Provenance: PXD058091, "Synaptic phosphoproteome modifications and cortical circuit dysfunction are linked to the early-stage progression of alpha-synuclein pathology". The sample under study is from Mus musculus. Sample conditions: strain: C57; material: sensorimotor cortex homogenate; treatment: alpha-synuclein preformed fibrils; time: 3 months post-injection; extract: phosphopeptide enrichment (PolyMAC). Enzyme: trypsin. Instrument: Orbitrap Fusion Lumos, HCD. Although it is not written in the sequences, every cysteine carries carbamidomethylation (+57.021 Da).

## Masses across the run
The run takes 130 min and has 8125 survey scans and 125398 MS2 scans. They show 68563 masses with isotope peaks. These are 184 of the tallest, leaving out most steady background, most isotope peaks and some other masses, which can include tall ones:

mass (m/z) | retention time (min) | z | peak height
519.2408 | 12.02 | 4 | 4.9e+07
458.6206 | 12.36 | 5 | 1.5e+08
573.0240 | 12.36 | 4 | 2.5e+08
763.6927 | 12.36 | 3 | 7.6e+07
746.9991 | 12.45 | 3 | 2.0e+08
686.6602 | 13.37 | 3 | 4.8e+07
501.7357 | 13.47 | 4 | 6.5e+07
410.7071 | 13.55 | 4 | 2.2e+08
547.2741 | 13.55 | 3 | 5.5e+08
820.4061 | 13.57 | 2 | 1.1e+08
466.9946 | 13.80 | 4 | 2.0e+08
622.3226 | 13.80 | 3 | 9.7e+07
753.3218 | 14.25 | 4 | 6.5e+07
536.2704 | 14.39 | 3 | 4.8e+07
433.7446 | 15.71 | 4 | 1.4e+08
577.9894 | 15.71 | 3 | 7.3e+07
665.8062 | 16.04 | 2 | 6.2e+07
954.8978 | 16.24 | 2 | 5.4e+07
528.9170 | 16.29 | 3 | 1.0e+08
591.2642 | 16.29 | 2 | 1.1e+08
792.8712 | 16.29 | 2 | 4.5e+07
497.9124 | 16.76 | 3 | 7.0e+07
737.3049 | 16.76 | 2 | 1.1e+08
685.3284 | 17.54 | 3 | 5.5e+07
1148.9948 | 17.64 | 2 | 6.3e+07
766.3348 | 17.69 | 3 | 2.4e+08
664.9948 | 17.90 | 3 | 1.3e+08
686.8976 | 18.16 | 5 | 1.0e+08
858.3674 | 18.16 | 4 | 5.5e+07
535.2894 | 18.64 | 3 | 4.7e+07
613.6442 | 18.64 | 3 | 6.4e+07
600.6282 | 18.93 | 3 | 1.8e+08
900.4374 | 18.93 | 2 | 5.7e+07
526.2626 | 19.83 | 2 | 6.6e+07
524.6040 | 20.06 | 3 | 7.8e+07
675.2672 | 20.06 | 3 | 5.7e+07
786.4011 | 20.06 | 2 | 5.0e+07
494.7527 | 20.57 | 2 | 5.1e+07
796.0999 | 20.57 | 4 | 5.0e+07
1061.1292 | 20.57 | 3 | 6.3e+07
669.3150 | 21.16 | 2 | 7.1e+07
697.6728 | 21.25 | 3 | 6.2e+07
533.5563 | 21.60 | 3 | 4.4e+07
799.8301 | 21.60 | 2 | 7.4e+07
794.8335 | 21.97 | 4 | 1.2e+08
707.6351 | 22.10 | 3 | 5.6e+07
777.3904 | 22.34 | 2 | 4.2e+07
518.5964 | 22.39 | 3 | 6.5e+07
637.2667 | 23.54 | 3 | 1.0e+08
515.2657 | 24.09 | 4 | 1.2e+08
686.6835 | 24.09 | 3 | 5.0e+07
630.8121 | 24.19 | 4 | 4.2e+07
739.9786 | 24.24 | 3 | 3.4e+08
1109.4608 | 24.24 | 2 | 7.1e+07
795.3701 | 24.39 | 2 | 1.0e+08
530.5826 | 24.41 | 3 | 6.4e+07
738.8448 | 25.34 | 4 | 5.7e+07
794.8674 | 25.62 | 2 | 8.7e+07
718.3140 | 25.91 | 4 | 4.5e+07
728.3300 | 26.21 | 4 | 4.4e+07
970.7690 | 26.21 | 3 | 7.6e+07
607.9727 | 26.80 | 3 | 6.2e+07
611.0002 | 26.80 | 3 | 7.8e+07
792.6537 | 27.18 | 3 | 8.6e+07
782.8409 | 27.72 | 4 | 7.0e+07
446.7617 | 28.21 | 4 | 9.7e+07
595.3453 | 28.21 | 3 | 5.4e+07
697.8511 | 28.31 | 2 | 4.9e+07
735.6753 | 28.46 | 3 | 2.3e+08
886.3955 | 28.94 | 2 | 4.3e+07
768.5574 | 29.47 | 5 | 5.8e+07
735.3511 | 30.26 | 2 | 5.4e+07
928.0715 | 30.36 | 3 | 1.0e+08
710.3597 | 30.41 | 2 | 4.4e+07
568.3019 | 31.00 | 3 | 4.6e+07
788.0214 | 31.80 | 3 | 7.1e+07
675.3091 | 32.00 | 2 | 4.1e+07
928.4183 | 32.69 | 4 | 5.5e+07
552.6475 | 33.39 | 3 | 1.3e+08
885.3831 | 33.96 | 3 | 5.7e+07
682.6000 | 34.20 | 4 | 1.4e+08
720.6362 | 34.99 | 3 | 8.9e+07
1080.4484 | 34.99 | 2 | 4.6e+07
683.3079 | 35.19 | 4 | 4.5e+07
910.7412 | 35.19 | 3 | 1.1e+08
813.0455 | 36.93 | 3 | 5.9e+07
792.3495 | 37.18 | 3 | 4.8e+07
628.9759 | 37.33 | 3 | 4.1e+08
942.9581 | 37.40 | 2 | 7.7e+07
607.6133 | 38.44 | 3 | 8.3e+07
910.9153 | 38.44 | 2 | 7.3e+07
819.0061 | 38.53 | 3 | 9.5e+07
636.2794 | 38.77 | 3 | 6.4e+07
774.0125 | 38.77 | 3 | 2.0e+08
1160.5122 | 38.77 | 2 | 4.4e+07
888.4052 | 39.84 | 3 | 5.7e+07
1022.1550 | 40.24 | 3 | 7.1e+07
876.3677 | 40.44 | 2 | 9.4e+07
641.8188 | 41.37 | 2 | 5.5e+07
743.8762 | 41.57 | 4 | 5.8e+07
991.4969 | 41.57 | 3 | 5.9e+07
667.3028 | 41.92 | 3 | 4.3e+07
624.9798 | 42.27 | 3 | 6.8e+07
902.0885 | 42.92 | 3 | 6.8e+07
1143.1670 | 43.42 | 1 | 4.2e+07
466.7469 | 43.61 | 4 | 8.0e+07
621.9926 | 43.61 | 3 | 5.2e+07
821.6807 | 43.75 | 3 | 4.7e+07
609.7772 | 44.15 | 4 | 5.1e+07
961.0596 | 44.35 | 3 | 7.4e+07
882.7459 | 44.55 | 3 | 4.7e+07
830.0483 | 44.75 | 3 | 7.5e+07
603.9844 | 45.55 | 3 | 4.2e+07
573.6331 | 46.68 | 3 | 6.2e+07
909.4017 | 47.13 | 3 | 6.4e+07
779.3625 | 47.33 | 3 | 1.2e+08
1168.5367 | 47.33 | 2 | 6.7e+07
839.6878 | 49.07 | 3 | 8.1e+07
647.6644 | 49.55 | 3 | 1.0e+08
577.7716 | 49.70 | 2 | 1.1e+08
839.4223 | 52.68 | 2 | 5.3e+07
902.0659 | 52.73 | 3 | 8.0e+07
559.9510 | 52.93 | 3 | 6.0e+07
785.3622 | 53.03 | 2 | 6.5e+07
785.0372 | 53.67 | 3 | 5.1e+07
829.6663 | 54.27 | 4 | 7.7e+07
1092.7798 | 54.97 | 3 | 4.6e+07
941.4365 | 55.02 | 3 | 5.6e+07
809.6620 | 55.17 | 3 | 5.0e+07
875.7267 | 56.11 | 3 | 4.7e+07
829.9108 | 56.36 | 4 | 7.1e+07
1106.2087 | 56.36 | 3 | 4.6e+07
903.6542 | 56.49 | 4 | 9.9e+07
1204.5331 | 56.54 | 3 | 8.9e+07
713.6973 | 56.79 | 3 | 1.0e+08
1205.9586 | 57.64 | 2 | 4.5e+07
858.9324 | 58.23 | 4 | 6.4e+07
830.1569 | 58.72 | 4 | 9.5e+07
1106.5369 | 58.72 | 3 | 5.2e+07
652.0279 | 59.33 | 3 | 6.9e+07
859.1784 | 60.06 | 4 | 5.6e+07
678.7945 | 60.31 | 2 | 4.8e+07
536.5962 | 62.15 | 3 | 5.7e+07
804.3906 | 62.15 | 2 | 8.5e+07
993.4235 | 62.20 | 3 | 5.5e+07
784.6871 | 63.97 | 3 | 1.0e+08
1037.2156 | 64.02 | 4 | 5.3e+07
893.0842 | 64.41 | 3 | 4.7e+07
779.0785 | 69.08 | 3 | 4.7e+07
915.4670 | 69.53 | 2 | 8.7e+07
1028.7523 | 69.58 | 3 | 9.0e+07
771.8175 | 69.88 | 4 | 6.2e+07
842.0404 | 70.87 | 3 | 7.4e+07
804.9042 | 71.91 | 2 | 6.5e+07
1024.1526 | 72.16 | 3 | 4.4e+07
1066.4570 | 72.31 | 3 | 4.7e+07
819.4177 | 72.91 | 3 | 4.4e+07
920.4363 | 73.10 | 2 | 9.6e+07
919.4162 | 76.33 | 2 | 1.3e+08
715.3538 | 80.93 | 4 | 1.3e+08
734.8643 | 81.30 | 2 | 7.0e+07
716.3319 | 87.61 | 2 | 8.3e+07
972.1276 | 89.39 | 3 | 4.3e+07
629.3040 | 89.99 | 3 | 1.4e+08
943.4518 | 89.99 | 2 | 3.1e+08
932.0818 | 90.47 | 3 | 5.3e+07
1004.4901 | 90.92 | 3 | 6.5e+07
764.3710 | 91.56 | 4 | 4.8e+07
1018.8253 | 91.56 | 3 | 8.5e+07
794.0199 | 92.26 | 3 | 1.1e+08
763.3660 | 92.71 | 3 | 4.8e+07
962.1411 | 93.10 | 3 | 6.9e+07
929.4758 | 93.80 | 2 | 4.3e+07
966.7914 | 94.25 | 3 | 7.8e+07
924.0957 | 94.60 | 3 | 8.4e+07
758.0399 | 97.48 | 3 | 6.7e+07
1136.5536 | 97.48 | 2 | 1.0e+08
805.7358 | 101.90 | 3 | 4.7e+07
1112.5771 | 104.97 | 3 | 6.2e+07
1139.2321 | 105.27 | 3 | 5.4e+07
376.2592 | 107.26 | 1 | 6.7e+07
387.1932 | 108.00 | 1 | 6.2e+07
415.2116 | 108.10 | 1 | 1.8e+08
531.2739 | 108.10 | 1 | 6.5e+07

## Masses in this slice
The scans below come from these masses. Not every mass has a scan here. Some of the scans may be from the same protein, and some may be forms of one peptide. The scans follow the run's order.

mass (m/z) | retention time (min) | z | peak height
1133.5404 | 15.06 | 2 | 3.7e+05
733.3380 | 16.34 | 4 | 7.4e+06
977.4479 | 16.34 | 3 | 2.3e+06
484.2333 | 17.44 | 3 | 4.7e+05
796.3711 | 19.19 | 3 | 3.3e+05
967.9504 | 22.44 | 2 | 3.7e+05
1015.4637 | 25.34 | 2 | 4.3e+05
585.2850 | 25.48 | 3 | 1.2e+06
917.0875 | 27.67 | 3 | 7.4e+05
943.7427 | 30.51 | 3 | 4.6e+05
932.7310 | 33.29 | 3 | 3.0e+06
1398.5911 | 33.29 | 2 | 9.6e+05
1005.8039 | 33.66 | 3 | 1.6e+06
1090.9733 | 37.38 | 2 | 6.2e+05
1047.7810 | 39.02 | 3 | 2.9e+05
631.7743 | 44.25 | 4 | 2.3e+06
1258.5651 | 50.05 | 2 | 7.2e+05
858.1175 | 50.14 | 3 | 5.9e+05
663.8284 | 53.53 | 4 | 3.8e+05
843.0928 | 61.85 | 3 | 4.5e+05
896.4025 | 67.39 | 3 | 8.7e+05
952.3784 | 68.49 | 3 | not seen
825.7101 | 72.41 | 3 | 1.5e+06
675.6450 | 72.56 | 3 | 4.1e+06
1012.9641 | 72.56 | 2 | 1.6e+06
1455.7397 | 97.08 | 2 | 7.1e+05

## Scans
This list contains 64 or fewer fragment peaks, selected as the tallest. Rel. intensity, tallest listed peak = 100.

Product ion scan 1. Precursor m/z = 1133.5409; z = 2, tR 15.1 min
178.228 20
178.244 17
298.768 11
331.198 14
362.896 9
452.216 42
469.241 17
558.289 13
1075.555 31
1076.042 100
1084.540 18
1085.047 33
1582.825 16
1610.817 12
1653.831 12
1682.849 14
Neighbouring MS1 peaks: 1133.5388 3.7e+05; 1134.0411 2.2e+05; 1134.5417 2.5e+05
Peak identities: 331.20 y3 +PSK | 558.29 b6 | 1610.82 b17 | 1582.83 a17 | 1084.54 precursor-H3PO4^2 | 1085.05 precursor-H3PO4^2 iso1
First choice: TAAKGEATAERPGEAAVASS(ph)PSK
Probability: 45%
Lower-ranked matches: TAAKGEATAERPGEAAVAS(ph)SPSK, probability 10%
Protein: Myristoylated alanine-rich C-kinase substrate (Marcks, P26645), if the peptide is right

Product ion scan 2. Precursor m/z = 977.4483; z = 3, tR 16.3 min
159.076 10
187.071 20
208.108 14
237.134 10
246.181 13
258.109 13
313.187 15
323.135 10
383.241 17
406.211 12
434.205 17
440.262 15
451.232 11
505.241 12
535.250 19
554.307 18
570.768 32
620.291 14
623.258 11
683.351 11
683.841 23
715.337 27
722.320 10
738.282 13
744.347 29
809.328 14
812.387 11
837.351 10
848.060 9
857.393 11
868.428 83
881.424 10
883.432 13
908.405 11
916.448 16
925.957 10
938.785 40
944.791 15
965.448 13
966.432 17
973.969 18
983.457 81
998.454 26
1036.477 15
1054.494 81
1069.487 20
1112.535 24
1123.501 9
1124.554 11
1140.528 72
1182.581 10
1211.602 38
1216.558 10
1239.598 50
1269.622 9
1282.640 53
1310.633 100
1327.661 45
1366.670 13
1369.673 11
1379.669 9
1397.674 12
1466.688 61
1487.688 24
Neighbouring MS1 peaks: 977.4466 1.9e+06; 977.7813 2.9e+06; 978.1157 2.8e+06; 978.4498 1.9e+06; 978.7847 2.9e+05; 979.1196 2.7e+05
Peak identities: 246.18 y2 +VK | 383.24 y3 +H | 440.26 y4 +G | 554.31 y5 +N | 683.35 y6 +E | 406.21 y7^2 +Q | 868.43 y8 +G | 983.46 y9 +N(deam) | 1054.49 y10 +A | 1182.58 y11 +K | 187.07 b2 +GE | 258.11 b3 +A | 715.34 b7 | 812.39 b8 +P | 998.45 b10 +GE | 1069.49 b11 +A | 535.25 b11^2 | 1140.53 b12 +A | 570.77 b12^2 | 1239.60 b13 +V | 1310.63 b14 +A | 1397.67 b15 +S | 965.45 y9-H2O | 966.43 y9-NH3 | 1036.48 y10-H2O | 1123.50 b12-NH3 | 1379.67 b15-H2O | 1466.69 b16-H2O | 159.08 a2 | 1112.54 a12 | 1211.60 a13 | 1282.64 a14 | 1369.67 a15 | 944.79 precursor-H3PO4^3 | 237.13 int. HV | 313.19 int. AAVA
First choice: GEATAERPGEAAVASSPS(ph)KAN(deam)GQENGHVK
Probability: 90%
Lower-ranked matches: none found
Protein: Myristoylated alanine-rich C-kinase substrate (Marcks, P26645)

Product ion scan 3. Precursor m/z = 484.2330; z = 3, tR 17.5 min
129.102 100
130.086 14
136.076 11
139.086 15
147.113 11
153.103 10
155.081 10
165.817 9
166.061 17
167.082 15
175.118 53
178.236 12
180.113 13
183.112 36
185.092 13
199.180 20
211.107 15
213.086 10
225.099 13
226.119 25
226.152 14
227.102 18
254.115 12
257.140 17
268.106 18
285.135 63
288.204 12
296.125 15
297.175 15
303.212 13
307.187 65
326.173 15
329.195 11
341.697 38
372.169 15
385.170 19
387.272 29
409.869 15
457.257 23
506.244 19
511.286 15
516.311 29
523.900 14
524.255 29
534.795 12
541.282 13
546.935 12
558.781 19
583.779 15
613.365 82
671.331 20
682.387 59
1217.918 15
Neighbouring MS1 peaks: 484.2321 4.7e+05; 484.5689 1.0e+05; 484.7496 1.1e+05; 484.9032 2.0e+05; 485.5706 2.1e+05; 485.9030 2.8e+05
Peak identities: 175.12 y1 +R | 288.20 y2 +L | 387.27 y3 +V | 516.31 y4 +E | 613.37 y5 +P | 307.19 y5^2 | 583.78 y10^2 | 285.14 b2 +FH | 372.17 b3 +S | 671.33 b6 +GNK | 682.39 y6-H3PO4 | 341.70 y6-H3PO4^2 | 534.80 y10-H3PO4^2 | 257.14 a2 | 225.10 int. HS | 227.10 int. PE | 326.17 int. PEV
First choice: FHSGNKS(ph)PEVLR
Probability: 99%
Lower-ranked matches: none found
Protein: Chloride channel CLIC-like protein 1 (Clcc1, Q99LI2)

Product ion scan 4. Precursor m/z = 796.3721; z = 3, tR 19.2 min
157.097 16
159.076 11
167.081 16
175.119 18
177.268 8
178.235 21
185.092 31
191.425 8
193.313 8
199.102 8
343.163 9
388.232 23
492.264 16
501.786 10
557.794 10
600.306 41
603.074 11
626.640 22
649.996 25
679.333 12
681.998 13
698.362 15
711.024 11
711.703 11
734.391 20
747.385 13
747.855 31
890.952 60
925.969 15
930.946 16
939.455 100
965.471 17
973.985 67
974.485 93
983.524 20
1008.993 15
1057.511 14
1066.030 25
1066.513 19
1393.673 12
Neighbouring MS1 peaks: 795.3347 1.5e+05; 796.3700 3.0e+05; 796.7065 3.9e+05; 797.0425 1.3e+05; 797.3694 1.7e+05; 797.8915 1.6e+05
Peak identities: 175.12 y1 +R | 388.23 y3 +VN | 600.31 y5 +PD | 983.52 y9 | 492.26 y9^2 | 734.39 y13^2 | 890.95 y16^2 +PSE | 1066.51 y19^2 +SPS(ph) | 159.08 b2 +AS | 343.16 b4 +PS | 973.99 y18-H3PO4^2 | 1066.03 y20-H3PO4^2 | 974.49 y18-H3PO4^2 iso1
First choice: ASPSPS(ph)PSEARQEPASKPDVNR
Probability: 90%
Lower-ranked matches: none found
Protein: Proline-rich transmembrane protein 2 (Prrt2, E9PUL5)

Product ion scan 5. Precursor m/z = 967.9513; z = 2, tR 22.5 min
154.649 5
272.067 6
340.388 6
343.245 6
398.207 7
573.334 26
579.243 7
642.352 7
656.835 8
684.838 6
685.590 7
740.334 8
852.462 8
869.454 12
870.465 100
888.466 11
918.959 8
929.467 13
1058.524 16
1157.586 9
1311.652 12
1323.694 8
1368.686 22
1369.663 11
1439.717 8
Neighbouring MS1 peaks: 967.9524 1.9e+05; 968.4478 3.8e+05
Peak identities: 929.47 y9 | 1058.52 y10 +E | 1157.59 y11 +V | 1311.65 y13 +PG | 1368.69 y14 +G | 684.84 y14^2 | 1439.72 y15 +A | 398.21 b4-H3PO4 | 918.96 precursor-H3PO4^2
First choice: S(ph)SQLAGPGVEGGEGTQKPR
Probability: 45%
Lower-ranked matches: SS(ph)QLAGPGVEGGEGTQKPR, probability 40%
Protein: Proline-rich transmembrane protein 2 (Prrt2, E9PUL5)

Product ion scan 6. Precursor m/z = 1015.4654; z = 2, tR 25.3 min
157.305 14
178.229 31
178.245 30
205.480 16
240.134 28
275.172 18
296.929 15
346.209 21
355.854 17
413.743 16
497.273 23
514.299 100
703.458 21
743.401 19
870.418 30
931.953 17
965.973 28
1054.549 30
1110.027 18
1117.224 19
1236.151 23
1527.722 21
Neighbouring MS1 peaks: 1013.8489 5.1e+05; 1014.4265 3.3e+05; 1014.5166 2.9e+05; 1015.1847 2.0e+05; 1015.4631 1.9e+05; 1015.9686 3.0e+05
Peak identities: 275.17 y2 +QK | 346.21 y3 +A | 514.30 y5 +PA | 743.40 y7 +TQ | 1054.55 y10 +PVD | 497.27 y5-NH3 | 240.13 int. PAA
First choice: TPGPPSSQGS(ph)PVDTQPAAQK
Probability: 55%
Lower-ranked matches: TPGPPSS(ph)QGSPVDTQPAAQK, probability 15%; T(ph)PGPPSSQGSPVDTQPAAQK, probability 10%; TPGPPS(ph)SQGSPVDTQPAAQK, probability 10%
Protein: Synaptojanin-1 (Synj1, Q8CHC4)

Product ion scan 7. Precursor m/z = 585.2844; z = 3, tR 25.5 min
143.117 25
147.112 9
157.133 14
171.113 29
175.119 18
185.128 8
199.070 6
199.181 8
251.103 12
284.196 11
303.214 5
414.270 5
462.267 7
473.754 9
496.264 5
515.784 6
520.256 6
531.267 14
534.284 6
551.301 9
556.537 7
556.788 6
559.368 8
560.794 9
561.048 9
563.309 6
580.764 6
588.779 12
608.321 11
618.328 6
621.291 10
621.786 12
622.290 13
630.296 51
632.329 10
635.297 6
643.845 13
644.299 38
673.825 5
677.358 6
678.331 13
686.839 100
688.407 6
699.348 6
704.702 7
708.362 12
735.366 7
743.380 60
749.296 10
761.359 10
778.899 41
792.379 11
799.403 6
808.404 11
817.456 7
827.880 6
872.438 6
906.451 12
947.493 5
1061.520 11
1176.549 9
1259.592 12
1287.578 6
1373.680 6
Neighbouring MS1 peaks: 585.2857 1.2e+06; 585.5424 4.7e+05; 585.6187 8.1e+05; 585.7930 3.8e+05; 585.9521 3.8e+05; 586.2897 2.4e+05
Peak identities: 147.11 y1 +K | 303.21 y2 +R | 559.37 y4 +QK | 688.41 y5 +E | 817.46 y6 +E | 473.75 y7^2 +E | 1061.52 y8 +D | 531.27 y8^2 | 1176.55 y9 +D | 588.78 y9^2 | 792.38 y12^2 +ILT(ph) | 827.88 y13^2 +A | 171.11 b2 +VA | 284.20 b3 +I | 1259.59 y10-H3PO4 | 630.30 y10-H3PO4^2 | 686.84 y11-H3PO4^2 | 743.38 y12-H3PO4^2 | 778.90 y13-H3PO4^2 | 143.12 a2 | 157.13 int. AI-CO | 185.13 int. AI
First choice: VAILT(ph)DDEEEQKRK
Probability: 99%
Lower-ranked matches: none found
Protein: Major facilitator superfamily domain-containing protein 6 (Mfsd6, Q8CBH5)

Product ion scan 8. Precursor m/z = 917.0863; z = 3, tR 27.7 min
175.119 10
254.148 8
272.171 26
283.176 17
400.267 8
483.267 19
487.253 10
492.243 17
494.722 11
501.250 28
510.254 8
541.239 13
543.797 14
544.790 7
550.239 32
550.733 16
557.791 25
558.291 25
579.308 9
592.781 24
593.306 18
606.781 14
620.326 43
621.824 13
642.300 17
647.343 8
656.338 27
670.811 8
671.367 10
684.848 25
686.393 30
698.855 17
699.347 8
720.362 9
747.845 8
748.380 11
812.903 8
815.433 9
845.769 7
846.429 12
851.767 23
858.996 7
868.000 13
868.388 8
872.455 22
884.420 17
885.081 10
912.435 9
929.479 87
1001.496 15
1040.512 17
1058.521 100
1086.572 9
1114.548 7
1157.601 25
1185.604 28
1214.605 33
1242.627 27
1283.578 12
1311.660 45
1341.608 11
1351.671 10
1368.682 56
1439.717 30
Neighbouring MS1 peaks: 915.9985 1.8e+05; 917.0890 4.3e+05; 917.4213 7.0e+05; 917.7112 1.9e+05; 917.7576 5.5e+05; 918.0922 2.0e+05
Peak identities: 175.12 y1 +R | 272.17 y2 +P | 400.27 y3 +K | 686.39 y6 +GTQ | 815.43 y7 +E | 872.46 y8 +G | 929.48 y9 +G | 1058.52 y10 +E | 1157.60 y11 +V | 1214.61 y12 +G | 1311.66 y13 +P | 656.34 y13^2 | 1368.68 y14 +G | 684.85 y14^2 | 1439.72 y15 +A | 720.36 y15^2 | 1040.51 y10-H2O | 1351.67 y14-NH3 | 483.27 b5-H3PO4 | 620.33 b6-H3PO4 | 550.24 b10-H3PO4^2 | 606.78 b11-H3PO4^2 | 1283.58 b12-H3PO4 | 642.30 b12-H3PO4^2 | 670.81 b13-H3PO4^2 | 747.85 b15-H3PO4^2 | 884.42 precursor-H3PO4^3 | 254.15 int. PGV
First choice: GSLS(ph)RHPSS(ph)QLAGPGVEGGEGTQKPR
Probability: 30%
Lower-ranked matches: GSLS(ph)RHPS(ph)SQLAGPGVEGGEGTQKPR, probability 25%; GS(ph)LSRHPSS(ph)QLAGPGVEGGEGTQKPR, probability 25%; GS(ph)LSRHPS(ph)SQLAGPGVEGGEGTQKPR, probability 20%
Protein: Proline-rich transmembrane protein 2 (Prrt2, E9PUL5)

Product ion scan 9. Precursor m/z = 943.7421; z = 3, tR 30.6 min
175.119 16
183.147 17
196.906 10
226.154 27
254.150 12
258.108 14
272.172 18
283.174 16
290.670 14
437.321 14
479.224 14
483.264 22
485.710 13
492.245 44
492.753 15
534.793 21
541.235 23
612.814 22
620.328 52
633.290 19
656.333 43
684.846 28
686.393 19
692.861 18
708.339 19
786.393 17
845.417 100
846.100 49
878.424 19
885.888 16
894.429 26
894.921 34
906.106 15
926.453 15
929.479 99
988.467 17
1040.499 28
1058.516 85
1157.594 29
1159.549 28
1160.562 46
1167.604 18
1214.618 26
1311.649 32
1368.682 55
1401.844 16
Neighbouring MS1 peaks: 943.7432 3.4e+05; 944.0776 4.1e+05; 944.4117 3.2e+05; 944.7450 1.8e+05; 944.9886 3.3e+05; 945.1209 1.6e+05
Peak identities: 175.12 y1 +R | 272.17 y2 +P | 686.39 y6 | 929.48 y9 +GGE | 1058.52 y10 +E | 1157.59 y11 +V | 1214.62 y12 +G | 1311.65 y13 +P | 656.33 y13^2 | 1368.68 y14 +G | 684.85 y14^2 | 1040.50 y10-H2O | 483.26 b5-H3PO4 | 620.33 b6-H3PO4 | 226.15 int. KP | 254.15 int. PGV
First choice: GSLS(ph)RHPS(ph)S(ph)QLAGPGVEGGEGTQKPR
Probability: 40%
Lower-ranked matches: GS(ph)LSRHPS(ph)S(ph)QLAGPGVEGGEGTQKPR, probability 40%
Protein: Proline-rich transmembrane protein 2 (Prrt2, E9PUL5)

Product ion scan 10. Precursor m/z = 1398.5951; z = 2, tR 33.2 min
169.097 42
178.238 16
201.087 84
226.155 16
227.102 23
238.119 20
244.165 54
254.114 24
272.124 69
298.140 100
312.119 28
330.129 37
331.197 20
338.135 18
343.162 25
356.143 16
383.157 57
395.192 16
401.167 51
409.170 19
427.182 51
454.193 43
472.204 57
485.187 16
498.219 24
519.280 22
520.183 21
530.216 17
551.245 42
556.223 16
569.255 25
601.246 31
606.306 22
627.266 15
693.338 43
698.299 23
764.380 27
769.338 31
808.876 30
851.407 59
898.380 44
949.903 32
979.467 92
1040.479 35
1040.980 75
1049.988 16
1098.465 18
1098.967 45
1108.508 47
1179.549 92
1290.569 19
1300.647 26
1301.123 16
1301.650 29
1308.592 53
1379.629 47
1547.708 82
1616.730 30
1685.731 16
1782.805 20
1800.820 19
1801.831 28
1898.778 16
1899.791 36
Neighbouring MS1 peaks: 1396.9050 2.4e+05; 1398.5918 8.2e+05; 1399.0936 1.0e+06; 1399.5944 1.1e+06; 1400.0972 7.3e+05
Peak identities: 244.17 y2 +PK | 331.20 y3 +S | 519.28 y5 +TS | 606.31 y6 +S | 693.34 y7 +S | 764.38 y8 +A | 851.41 y9 +S | 979.47 y11 +GA | 1108.51 y12 +E | 1179.55 y13 +A | 1308.59 y14 +E | 1379.63 y15 +A | 1547.71 y17 +PA | 949.90 y20^2 +PSS(ph) | 1098.47 y23^2 +PAE | 201.09 b2 +EA | 272.12 b3 +A | 401.17 b4 +E | 472.20 b5 +A | 601.25 b6 +E | 698.30 b7 +P | 769.34 b8 +A | 898.38 b9 +E | 226.16 y2-H2O | 1290.57 y14-H2O | 1616.73 y18-H3PO4 | 808.88 y18-H3PO4^2 | 1800.82 y20-H3PO4 | 254.11 b3-H2O | 383.16 b4-H2O | 454.19 b5-H2O | 169.10 int. PA | 227.10 int. EP | 298.14 int. AEP | 312.12 int. EAE-H2O | 330.13 int. EAE | 343.16 int. AAEA | 395.19 int. PAEP | 427.18 int. EAEP | 520.18 int. PSS(ph)PA | 569.26 int. PAAEAE | 1098.97 y23^2 iso1 | 1801.83 y20-H3PO4 iso1
First choice: EAAEAEPAEPSS(ph)PAAEAEGASASSTSSPK
Probability: 95%
Lower-ranked matches: none found
Protein: Myristoylated alanine-rich C-kinase substrate (Marcks, P26645)

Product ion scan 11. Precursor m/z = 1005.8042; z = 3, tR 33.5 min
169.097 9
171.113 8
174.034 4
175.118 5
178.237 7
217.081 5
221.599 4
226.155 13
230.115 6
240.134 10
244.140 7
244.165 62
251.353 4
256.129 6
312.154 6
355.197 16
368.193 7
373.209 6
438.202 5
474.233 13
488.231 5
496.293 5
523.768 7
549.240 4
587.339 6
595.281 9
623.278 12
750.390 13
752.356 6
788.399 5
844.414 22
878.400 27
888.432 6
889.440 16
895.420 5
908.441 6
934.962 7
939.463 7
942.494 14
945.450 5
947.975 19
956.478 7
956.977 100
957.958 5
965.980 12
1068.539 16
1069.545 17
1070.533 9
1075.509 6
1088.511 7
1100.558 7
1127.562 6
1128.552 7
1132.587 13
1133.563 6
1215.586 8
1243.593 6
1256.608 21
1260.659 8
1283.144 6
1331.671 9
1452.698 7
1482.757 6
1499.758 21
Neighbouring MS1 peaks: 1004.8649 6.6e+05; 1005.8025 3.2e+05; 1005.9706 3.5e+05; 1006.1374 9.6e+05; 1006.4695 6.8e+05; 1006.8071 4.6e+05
Peak identities: 244.17 y2 +PK | 373.21 y3 +E | 587.34 y5 +TL | 1132.59 y10 | 1260.66 y11 +Q | 1331.67 y12 +A | 1499.76 y14 +PA | 750.39 y14^2 | 256.13 b3 +TPG | 752.36 b8 | 226.16 y2-H2O | 355.20 y3-H2O | 1243.59 y11-NH3 | 1482.76 y14-NH3 | 1283.14 y25-H3PO4^2 | 878.40 b10-H3PO4 | 171.11 a2 | 240.13 int. PAA | 312.15 int. PVD | 368.19 int. QPAA
First choice: TPGPPSSQGS(ph)PVDTQPAAQKDSSQTLEPK
Probability: 80%
Lower-ranked matches: none found
Protein: Synaptojanin-1 (Synj1, Q8CHC4), if the peptide is right

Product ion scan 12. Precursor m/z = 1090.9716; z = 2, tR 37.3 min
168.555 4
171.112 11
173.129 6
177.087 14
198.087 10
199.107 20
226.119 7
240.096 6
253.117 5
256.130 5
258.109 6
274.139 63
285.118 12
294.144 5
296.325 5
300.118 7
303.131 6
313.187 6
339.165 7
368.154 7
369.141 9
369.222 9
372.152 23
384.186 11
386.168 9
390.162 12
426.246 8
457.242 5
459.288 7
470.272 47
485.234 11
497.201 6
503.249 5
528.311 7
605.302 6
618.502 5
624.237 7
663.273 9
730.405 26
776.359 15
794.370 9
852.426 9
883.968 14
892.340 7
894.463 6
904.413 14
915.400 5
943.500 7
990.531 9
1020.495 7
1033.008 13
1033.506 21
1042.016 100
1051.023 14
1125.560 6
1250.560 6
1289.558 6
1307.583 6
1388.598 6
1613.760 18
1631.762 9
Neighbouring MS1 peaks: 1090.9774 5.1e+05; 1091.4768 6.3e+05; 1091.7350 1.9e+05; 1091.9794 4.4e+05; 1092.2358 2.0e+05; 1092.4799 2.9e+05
Peak identities: 177.09 y2 +TG | 274.14 y3 +P | 1125.56 y10 | 303.13 b3 +SSQ | 390.16 b4 +S | 503.25 b5 +L | 256.13 y3-H2O | 384.19 y4-H2O | 285.12 b3-H2O | 372.15 b4-H2O | 485.23 b5-H2O | 300.12 int. PSD | 368.15 int. QQE-H2O | 386.17 int. QQE
First choice: SSQSLPSDSS(ph)PQLQQEQPTG
Probability: 70%
Lower-ranked matches: SSQSLPSDS(ph)SPQLQQEQPTG, probability 15%; SSQSLPS(ph)DSSPQLQQEQPTG, probability 5%
Protein: Synaptojanin-1 (Synj1, Q8CHC4)

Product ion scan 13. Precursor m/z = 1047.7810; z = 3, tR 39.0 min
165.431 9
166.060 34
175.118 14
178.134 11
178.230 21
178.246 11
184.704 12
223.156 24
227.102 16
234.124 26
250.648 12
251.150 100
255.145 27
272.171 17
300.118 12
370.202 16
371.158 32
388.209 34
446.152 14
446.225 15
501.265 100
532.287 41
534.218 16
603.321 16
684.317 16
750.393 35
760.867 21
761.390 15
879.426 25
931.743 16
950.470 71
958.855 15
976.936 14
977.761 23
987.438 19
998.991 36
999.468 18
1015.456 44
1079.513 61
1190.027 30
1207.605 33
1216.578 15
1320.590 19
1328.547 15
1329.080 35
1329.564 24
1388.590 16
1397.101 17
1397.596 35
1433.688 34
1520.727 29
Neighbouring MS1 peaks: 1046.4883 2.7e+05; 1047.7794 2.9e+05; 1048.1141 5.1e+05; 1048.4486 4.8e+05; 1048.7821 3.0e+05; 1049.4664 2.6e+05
Peak identities: 175.12 y1 +R | 272.17 y2 +P | 532.29 y4 +PY | 603.32 y5 +A | 750.39 y6 +F | 879.43 y7 +E | 950.47 y8 +A | 1079.51 y9 +E | 1207.61 y10 +K | 1433.69 y12 +PE | 1520.73 y13 +S | 760.87 y13^2 | 251.15 b2 +LH | 388.21 b3 +H | 255.15 y2-NH3 | 1397.10 y24-H3PO4^2 | 370.20 b3-H2O | 958.86 b16-H2O^2 | 223.16 a2 | 227.10 int. PE | 300.12 int. DSP | 684.32 int. PEKEAE | 1397.60 y24-H3PO4^2 iso1
First choice: LHHYDERS(ph)DGESDSPEKEAEFAPYPR
Probability: 60%
Lower-ranked matches: LHHYDERSDGES(ph)DSPEKEAEFAPYPR, probability 30%; LHHYDERSDGESDS(ph)PEKEAEFAPYPR, probability 5%
Protein: Amyloid-beta A4 precursor protein-binding family A member 1 (Apba1, B2RUJ5)

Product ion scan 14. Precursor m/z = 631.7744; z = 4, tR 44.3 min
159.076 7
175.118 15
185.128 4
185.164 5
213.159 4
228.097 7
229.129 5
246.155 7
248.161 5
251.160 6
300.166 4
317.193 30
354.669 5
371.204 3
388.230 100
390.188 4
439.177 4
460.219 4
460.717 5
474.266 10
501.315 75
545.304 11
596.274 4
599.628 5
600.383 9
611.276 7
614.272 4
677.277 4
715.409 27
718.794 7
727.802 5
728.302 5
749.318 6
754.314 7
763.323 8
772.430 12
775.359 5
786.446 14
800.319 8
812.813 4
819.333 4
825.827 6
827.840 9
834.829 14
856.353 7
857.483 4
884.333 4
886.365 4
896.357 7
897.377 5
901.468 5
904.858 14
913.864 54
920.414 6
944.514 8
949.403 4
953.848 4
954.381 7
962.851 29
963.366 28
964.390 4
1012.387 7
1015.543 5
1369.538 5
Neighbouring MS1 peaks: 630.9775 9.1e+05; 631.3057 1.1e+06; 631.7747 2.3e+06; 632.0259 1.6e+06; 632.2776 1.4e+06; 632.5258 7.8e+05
Peak identities: 175.12 y1 +R | 246.16 y2 +A | 317.19 y3 +A | 388.23 y4 +A | 501.32 y5 +L | 251.16 y5^2 | 600.38 y6 +V | 715.41 y7 +D | 772.43 y8 +G | 901.47 y9 +E | 159.08 b2 +SA | 962.85 b18^2 | 1012.39 b19^2 +V | 229.13 y2-NH3 | 300.17 y3-NH3 | 371.20 y4-NH3 | 228.10 b3-H3PO4 | 886.37 b9-H3PO4 | 677.28 b13-H3PO4^2 | 727.80 b14-H3PO4^2 | 763.32 b15-H3PO4^2 | 827.84 b16-H3PO4^2 | 856.35 b17-H3PO4^2 | 913.86 b18-H3PO4^2 | 953.85 b18-H2O^2 | 185.13 int. LA | 185.16 int. VL-CO | 213.16 int. VL | 728.30 b14-H3PO4^2 iso1
First choice: SAS(ph)TESGFHNHTDTAEGDVLAAAR
Probability: 50%
Lower-ranked matches: SASTES(ph)GFHNHTDTAEGDVLAAAR, probability 30%; SAST(ph)ESGFHNHTDTAEGDVLAAAR, probability 15%
Protein: Amyloid-beta A4 precursor protein-binding family A member 1 (Apba1, B2RUJ5)

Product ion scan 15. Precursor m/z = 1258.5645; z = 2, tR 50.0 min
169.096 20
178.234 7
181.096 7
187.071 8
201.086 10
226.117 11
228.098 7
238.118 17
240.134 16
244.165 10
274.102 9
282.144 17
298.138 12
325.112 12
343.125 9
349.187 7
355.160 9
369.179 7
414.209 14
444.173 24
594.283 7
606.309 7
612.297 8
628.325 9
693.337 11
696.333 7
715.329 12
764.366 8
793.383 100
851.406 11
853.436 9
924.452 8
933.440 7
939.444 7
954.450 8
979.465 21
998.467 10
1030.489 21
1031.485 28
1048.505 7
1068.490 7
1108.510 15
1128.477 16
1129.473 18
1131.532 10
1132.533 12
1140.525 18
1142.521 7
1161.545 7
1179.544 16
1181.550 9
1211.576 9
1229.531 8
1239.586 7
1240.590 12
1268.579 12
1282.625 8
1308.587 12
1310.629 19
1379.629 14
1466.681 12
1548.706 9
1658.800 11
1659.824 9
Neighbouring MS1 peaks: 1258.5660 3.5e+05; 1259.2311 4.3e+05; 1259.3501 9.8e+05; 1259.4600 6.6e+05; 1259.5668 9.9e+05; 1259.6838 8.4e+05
Against scan 10, the neutral mass is about 280.06 Da lighter. The peaks in common include that scan's y7, y8, y9, y11, y12, y13, y14 and y15.
Peak identities: 244.17 y2 +PK | 606.31 y6 | 693.34 y7 +S | 764.37 y8 +A | 851.41 y9 +S | 979.47 y11 +GA | 1108.51 y12 +E | 1179.54 y13 +A | 1308.59 y14 +E | 1379.63 y15 +A | 201.09 b2 +AE | 1161.55 y13-H2O
First choice: AEAEPAEPSSPAAEAEGASASSTSSPK
Probability: 90%
Lower-ranked matches: none found
Protein: Myristoylated alanine-rich C-kinase substrate (Marcks, P26645)

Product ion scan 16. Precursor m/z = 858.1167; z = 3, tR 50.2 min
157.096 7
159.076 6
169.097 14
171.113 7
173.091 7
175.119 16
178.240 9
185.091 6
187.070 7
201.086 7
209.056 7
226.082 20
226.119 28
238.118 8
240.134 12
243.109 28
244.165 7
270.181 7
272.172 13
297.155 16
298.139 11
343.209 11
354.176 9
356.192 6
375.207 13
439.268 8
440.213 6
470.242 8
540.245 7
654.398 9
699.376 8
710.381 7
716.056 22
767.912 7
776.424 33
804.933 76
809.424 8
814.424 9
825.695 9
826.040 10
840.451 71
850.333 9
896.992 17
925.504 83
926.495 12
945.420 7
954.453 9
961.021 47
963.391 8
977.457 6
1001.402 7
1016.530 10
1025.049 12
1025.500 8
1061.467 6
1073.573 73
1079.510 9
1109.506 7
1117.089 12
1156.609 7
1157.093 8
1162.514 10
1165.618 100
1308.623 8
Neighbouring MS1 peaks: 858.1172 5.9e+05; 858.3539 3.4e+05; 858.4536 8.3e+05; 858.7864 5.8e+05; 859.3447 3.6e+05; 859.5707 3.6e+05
Peak identities: 175.12 y1 +R | 343.21 y3 +PA | 654.40 y6 +PTI | 776.42 y16^2 | 804.93 y17^2 +G | 840.45 y18^2 +A | 896.99 y19^2 +L | 925.50 y20^2 +G | 961.02 y21^2 +A | 1025.05 y22^2 +Q | 1073.57 y23^2 +P | 1117.09 y24^2 +S | 1165.62 y25^2 +P | 243.11 b2 +NQ | 439.27 y4-NH3 | 767.91 y16-NH3^2 | 1016.53 y22-NH3^2 | 1156.61 y25-H2O^2 | 226.08 b2-NH3 | 157.10 int. PS-CO | 169.10 int. PA | 171.11 int. GL | 185.09 int. PS | 226.12 int. QP | 297.16 int. PQA | 354.18 int. PQAG
First choice: NQPSPQAGLAGPGPAGYGAARPTIPAR
Probability: 98%
Lower-ranked matches: none found
Protein: Synaptojanin-1 (Synj1, Q8CHC4)

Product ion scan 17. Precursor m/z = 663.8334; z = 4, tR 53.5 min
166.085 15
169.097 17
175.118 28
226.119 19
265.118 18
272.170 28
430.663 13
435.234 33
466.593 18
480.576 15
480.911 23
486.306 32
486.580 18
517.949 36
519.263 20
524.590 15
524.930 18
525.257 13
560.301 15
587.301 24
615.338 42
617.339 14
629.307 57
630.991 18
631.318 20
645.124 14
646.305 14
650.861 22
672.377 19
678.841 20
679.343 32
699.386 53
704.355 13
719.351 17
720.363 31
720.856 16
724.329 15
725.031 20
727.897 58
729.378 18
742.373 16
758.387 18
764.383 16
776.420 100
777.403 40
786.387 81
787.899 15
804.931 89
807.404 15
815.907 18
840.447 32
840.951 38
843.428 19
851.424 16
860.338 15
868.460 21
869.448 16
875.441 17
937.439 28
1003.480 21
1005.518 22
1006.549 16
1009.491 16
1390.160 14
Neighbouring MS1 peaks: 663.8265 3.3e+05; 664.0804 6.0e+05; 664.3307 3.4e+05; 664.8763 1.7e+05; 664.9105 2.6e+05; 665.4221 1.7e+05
Relative to scan 16, this peptide measures about 79.98 Da heavier. The peaks in common include scan 16's y1, y16^2, y17^2 and y18^2.
Peak identities: 175.12 y1 +R | 615.34 y12^2 | 650.86 y13^2 +A | 699.39 y14^2 +P | 466.59 y14^3 | 727.90 y15^2 +G | 776.42 y16^2 +P | 517.95 y16^3 | 804.93 y17^2 +G | 840.45 y18^2 +A | 617.34 y20^3 +GL | 860.34 b8 | 875.44 b9-H3PO4 | 1003.48 b11-H3PO4 | 226.12 int. AGP | 840.95 y18^2 iso1
First choice: NQPS(ph)PQAGLAGPGPAGYGAARPTIPAR
Probability: 90%
Lower-ranked matches: none found
Protein: Synaptojanin-1 (Synj1, Q8CHC4)

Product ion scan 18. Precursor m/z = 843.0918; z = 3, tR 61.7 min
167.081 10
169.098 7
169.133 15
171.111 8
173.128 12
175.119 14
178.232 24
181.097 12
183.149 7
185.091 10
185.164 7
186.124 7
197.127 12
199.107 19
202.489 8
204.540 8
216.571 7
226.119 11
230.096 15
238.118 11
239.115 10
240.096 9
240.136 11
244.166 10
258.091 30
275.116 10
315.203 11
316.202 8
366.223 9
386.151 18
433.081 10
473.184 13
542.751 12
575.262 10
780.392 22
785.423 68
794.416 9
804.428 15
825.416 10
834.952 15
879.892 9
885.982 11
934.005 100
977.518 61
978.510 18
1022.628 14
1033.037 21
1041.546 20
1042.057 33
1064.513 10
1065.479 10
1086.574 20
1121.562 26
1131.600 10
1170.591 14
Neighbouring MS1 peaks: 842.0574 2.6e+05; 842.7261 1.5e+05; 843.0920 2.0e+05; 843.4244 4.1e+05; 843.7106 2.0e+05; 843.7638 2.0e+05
Peak identities: 175.12 y1 +R | 785.42 y14^2 | 834.95 y15^2 +V | 934.01 y17^2 +PT | 977.52 y18^2 +S | 1041.55 y19^2 +Q | 1121.56 y20^2 +C | 780.39 y21^3 +P | 1033.04 y19-NH3^2
First choice: TSPCQSPTVPEYSAPSLPIRPSR
Probability: 90%
Lower-ranked matches: none found
Protein: Synaptojanin-1 (Synj1, Q8CHC4)

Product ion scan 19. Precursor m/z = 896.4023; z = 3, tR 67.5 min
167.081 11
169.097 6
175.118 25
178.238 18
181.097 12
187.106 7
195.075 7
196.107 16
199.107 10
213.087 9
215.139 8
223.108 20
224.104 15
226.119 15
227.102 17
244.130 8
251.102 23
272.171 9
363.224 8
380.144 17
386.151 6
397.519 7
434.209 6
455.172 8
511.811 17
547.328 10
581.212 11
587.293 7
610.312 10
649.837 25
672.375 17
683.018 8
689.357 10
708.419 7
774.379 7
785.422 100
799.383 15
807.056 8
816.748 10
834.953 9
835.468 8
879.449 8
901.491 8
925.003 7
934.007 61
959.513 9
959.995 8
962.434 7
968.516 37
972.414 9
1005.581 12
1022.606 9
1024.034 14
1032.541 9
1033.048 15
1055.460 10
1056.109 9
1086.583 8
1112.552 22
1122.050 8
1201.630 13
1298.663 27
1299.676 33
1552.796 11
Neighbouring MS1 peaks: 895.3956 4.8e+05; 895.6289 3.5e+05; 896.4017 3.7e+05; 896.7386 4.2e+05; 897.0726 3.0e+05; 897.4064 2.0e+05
Compared with scan 18, the neutral mass is about 159.93 Da heavier. The peaks in common include scan 18's y1, y14^2, y15^2 and y17^2.
Peak identities: 175.12 y1 +R | 363.22 y6^2 | 1022.61 y9 +PSL | 511.81 y9^2 | 547.33 y10^2 +A | 672.38 y12^2 +YS | 785.42 y14^2 +PE | 834.95 y15^2 +V | 934.01 y17^2 +PT | 807.06 y21^3 | 708.42 y6-NH3 | 1005.58 y9-NH3 | 1552.80 y14-NH3 | 925.00 y17-H2O^2 | 968.52 y18-H3PO4^2 | 1032.54 y19-H3PO4^2 | 1112.55 y20-H3PO4^2 | 380.14 int. EYS | 386.15 int. PCQ | 1033.05 y19-H3PO4^2 iso1
First choice: TS(ph)PCQS(ph)PTVPEYSAPSLPIRPSR
Probability: 85%
Lower-ranked matches: T(ph)SPCQS(ph)PTVPEYSAPSLPIRPSR, probability 15%
Protein: Synaptojanin-1 (Synj1, Q8CHC4)

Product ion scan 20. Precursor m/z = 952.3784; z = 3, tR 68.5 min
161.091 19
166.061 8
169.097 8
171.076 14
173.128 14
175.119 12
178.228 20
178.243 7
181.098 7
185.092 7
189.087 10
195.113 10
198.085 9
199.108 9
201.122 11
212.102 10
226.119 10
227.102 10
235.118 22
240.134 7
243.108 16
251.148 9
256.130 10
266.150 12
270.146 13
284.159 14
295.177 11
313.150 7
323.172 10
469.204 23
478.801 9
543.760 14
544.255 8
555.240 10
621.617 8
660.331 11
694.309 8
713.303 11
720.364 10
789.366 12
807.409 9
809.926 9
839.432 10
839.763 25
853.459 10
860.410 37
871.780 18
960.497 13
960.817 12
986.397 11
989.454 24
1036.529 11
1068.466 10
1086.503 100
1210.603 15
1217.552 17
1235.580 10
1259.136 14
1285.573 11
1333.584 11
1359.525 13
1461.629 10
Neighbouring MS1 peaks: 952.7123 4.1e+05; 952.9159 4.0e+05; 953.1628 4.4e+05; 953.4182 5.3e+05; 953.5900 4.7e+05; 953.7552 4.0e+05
Peak identities: 175.12 y1 +R | 660.33 y5 | 789.37 y6 +E | 860.41 y7 +A | 989.45 y8 +E | 1086.50 y9 +P | 543.76 y9^2 | 1217.55 y10 +M | 1461.63 y12 +ED | 198.09 b2-H3PO4 | 713.30 b13-H3PO4^2 | 555.24 int. PEAEQ
First choice: QS(ph)MSS(ph)QSLDKAAEDMPEAEQDLER
Probability: 15%
Lower-ranked matches: QS(ph)MSSQS(ph)LDKAAEDMPEAEQDLER, probability 15%; QS(ph)MS(ph)SQSLDKAAEDMPEAEQDLER, probability 15%; QSMS(ph)SQS(ph)LDKAAEDMPEAEQDLER, probability 15%
Protein: Amyloid-beta A4 precursor protein-binding family A member 1 (Apba1, B2RUJ5), if the peptide is right

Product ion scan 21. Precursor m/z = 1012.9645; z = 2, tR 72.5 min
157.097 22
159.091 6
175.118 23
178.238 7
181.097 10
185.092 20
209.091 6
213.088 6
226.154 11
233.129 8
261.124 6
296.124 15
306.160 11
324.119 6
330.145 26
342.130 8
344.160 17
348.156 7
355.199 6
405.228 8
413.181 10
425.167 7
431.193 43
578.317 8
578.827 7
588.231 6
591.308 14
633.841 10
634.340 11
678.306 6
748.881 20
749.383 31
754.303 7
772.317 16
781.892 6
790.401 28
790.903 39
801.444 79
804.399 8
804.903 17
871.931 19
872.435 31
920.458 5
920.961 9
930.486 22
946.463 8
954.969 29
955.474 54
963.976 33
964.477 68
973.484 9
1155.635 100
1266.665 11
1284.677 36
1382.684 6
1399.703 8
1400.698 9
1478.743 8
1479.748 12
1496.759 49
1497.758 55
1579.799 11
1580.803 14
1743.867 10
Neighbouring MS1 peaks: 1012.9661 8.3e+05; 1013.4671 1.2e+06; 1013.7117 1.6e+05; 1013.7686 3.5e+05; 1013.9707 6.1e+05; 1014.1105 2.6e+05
Peak identities: 175.12 y1 +R | 306.16 y2 +M | 405.23 y3 +V | 591.31 y4 +W | 801.44 y6 +PI | 930.49 y7 +E | 1155.64 y9 +PK | 578.32 y9^2 | 1284.68 y10 +E | 1399.70 y11 +D | 1496.76 y12 +P | 748.88 y12^2 | 185.09 b2 +SP | 348.16 b3 +Y | 1266.67 y10-H2O | 633.84 y10-H2O^2 | 1382.68 y11-NH3 | 1478.74 y12-H2O | 1579.80 y13-H3PO4 | 790.40 y13-H3PO4^2 | 871.93 y14-H3PO4^2 | 920.46 y15-H3PO4^2 | 330.15 b3-H2O | 431.19 b4-H3PO4 | 772.32 b7-H3PO4 | 157.10 a2 | 963.98 precursor-H3PO4^2 | 213.09 int. PD | 226.15 int. PK | 233.13 int. PY-CO | 261.12 int. PY | 324.12 int. PDE-H2O | 342.13 int. PDE | 355.20 int. EPK | 159.09 Imm-W | 634.34 y10-H2O^2 iso1 | 749.38 y12^2 iso1 | 790.90 y13-H3PO4^2 iso1 | 872.44 y14-H3PO4^2 iso1 | 920.96 y15-H3PO4^2 iso1 | 964.48 precursor-H3PO4^2 iso1 | 1400.70 y11 iso1 | 1479.75 y12-H2O iso1 | 1497.76 y12 iso1 | 1580.80 y13-H3PO4 iso1
First choice: SPYT(ph)PDEPKEPIWVMR
Probability: 99%
Lower-ranked matches: none found
Protein: Amyloid-beta A4 precursor protein-binding family A member 1 (Apba1, B2RUJ5)

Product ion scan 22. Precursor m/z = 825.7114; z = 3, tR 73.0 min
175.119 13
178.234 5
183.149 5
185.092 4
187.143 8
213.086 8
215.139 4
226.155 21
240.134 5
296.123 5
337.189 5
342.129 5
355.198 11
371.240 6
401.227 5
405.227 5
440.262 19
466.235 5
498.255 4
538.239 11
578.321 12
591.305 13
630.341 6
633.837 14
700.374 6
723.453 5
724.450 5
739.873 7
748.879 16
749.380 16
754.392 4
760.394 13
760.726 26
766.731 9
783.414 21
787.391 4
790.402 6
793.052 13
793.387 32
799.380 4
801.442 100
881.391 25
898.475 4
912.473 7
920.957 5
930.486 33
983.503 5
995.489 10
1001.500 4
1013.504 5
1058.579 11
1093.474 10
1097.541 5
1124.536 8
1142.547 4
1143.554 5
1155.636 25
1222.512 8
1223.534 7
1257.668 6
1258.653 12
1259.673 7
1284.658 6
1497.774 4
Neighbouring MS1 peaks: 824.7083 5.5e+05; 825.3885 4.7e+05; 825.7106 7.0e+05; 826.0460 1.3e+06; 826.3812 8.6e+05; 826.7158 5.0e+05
Relative to scan 21, this peptide measures about 450.20 Da heavier. Shared peaks include that scan's y1, y3, y4, y6, y7, y9, y9^2 and y12^2.
Peak identities: 175.12 y1 +R | 405.23 y3 +VM | 591.31 y4 +W | 801.44 y6 +PI | 401.23 y6^2 | 930.49 y7 +E | 1058.58 y8 +K | 1155.64 y9 +P | 578.32 y9^2 | 748.88 y12^2 +PDE | 215.14 b2 +TI | 371.24 b3 +R | 538.24 b4 +S(ph) | 912.47 y7-H2O | 633.84 y10-H2O^2 | 739.87 y12-H2O^2 | 790.40 y13-H3PO4^2 | 440.26 b4-H3PO4 | 700.37 b6-H3PO4 | 881.39 b7-H3PO4 | 1093.47 b9-H3PO4 | 1222.51 b10-H3PO4 | 187.14 a2 | 793.05 precursor-H3PO4^3 | 185.09 int. PD-CO | 213.09 int. PD | 226.16 int. PK | 337.19 int. EPK-H2O | 342.13 int. PDE | 355.20 int. EPK | 749.38 y12^2 iso1 | 793.39 precursor-H3PO4^3 iso1
First choice: TIRS(ph)PYT(ph)PDEPKEPIWVMR
Probability: 99%
Lower-ranked matches: none found
Protein: Amyloid-beta A4 precursor protein-binding family A member 1 (Apba1, B2RUJ5)

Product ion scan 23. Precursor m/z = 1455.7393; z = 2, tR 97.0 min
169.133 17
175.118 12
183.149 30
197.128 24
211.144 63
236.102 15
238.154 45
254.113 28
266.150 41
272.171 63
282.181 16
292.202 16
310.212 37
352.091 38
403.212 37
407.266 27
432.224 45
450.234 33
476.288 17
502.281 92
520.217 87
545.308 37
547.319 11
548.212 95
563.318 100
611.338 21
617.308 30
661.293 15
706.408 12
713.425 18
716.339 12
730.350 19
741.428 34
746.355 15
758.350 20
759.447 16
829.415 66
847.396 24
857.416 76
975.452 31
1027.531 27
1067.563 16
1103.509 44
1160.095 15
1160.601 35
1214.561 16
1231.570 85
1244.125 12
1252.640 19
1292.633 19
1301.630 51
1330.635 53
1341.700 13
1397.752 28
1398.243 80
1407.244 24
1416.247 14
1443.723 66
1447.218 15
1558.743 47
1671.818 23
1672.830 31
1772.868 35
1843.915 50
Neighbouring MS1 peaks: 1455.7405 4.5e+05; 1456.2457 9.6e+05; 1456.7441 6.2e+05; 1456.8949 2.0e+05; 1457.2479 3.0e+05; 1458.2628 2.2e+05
Peak identities: 175.12 y1 +R | 272.17 y2 +P | 403.21 y3 +M | 502.28 y4 +V | 617.31 y5 +D | 746.36 y6 +E | 847.40 y7 +T | 975.45 y8 +Q | 1103.51 y9 +Q | 1231.57 y10 +Q | 1330.64 y11 +V | 1443.72 y12 +L | 1558.74 y13 +D | 1671.82 y14 +I | 1772.87 y15 +T | 1843.92 y16 +A | 1027.53 y18^2 +PI | 211.14 b2 +IP | 310.21 b3 +V | 407.27 b4 +P | 661.29 b6 +SS(ph) | 758.35 b7 +P | 857.42 b8 +V | 1067.56 b10 +PI | 1160.10 y21-H3PO4^2 | 1292.63 y23-NH3^2 | 292.20 b3-H2O | 476.29 b5-H2O | 563.32 b6-H3PO4 | 759.45 b8-H3PO4 | 183.15 a2 | 730.35 a7 | 829.42 a8 | 1447.22 precursor-NH3^2 | 169.13 int. PV-CO | 197.13 int. PV | 282.18 int. PIA | 352.09 int. PSS(ph) | 548.21 int. PVPSS(ph) | 611.34 int. PIATID | 1160.60 y21-H3PO4^2 iso1 | 1672.83 y14 iso1
First choice: IPVPSS(ph)PVPIATIDLVQQQTEDVMPR
Probability: 80%
Lower-ranked matches: IPVPS(ph)SPVPIATIDLVQQQTEDVMPR, probability 15%
Protein: Major facilitator superfamily domain-containing protein 6 (Mfsd6, Q8CBH5)

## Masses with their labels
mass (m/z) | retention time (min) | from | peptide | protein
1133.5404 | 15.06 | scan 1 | TAAKGEATAERPGEAAVASS(ph)PSK (only a guess) | Marcks, if the peptide is right
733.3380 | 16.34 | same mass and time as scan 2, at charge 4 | GEATAERPGEAAVASSPS(ph)KAN(deam)GQENGHVK | Marcks
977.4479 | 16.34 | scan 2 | GEATAERPGEAAVASSPS(ph)KAN(deam)GQENGHVK | Marcks
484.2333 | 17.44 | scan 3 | FHSGNKS(ph)PEVLR | Clcc1
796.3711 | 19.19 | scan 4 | ASPSPS(ph)PSEARQEPASKPDVNR | Prrt2
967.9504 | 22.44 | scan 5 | S(ph)SQLAGPGVEGGEGTQKPR (site uncertain) | Prrt2
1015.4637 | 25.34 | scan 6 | TPGPPSSQGS(ph)PVDTQPAAQK (site uncertain) | Synj1
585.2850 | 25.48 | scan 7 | VAILT(ph)DDEEEQKRK | Mfsd6
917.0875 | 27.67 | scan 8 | GSLS(ph)RHPSS(ph)QLAGPGVEGGEGTQKPR (site uncertain) | Prrt2
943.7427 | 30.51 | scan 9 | GSLS(ph)RHPS(ph)S(ph)QLAGPGVEGGEGTQKPR (site uncertain) | Prrt2
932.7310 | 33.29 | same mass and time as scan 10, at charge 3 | EAAEAEPAEPSS(ph)PAAEAEGASASSTSSPK | Marcks
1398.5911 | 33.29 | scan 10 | EAAEAEPAEPSS(ph)PAAEAEGASASSTSSPK | Marcks
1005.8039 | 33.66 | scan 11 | TPGPPSSQGS(ph)PVDTQPAAQKDSSQTLEPK (uncertain) | Synj1, if the peptide is right
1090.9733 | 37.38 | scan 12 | SSQSLPSDSS(ph)PQLQQEQPTG (site uncertain) | Synj1
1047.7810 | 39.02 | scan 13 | LHHYDERS(ph)DGESDSPEKEAEFAPYPR (site uncertain) | Apba1
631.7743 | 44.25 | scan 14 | SAS(ph)TESGFHNHTDTAEGDVLAAAR (site uncertain) | Apba1
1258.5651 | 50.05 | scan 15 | AEAEPAEPSSPAAEAEGASASSTSSPK | Marcks
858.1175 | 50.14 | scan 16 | NQPSPQAGLAGPGPAGYGAARPTIPAR | Synj1
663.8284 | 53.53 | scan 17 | NQPS(ph)PQAGLAGPGPAGYGAARPTIPAR | Synj1
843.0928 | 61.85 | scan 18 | TSPCQSPTVPEYSAPSLPIRPSR | Synj1
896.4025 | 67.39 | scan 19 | TS(ph)PCQS(ph)PTVPEYSAPSLPIRPSR (site uncertain) | Synj1
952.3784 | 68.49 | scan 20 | QS(ph)MSS(ph)QSLDKAAEDMPEAEQDLER (only a guess) | Apba1, if the peptide is right
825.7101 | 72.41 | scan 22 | TIRS(ph)PYT(ph)PDEPKEPIWVMR | Apba1
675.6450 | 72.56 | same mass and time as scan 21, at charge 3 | SPYT(ph)PDEPKEPIWVMR | Apba1
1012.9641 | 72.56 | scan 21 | SPYT(ph)PDEPKEPIWVMR | Apba1
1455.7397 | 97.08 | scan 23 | IPVPSS(ph)PVPIATIDLVQQQTEDVMPR (site uncertain) | Mfsd6

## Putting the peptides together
- Scans 2, 10 and 15: 3 peptides of Myristoylated alanine-rich C-kinase substrate (Marcks, P26645). These scans cover residues 12-40 and 102-130 of its 309 residues. Scan 1 may belong here too.
- Scans 4, 5, 8 and 9: 3 peptides of Proline-rich transmembrane protein 2 (Prrt2, E9PUL5). These scans cover residues 97-118 and 247-272 of its 346 residues.
- Scans 6, 12, 16, 17, 18 and 19: 4 peptides of Synaptojanin-1 (Synj1, Q8CHC4). These scans cover residues 1048-1070, 1075-1094, 1172-1198 and 1290-1309 of its 1574 residues. Scan 11 may belong here too.
- Scans 7 and 23: 2 peptides of Major facilitator superfamily domain-containing protein 6 (Mfsd6, Q8CBH5). These scans cover residues 7-20 and 642-667 of its 775 residues.
- Scans 13, 14, 21 and 22: 4 peptides of Amyloid-beta A4 precursor protein-binding family A member 1 (Apba1, B2RUJ5). These scans cover residues 82-105, 239-264 and 369-387 of its 842 residues. Scan 20 may belong here too.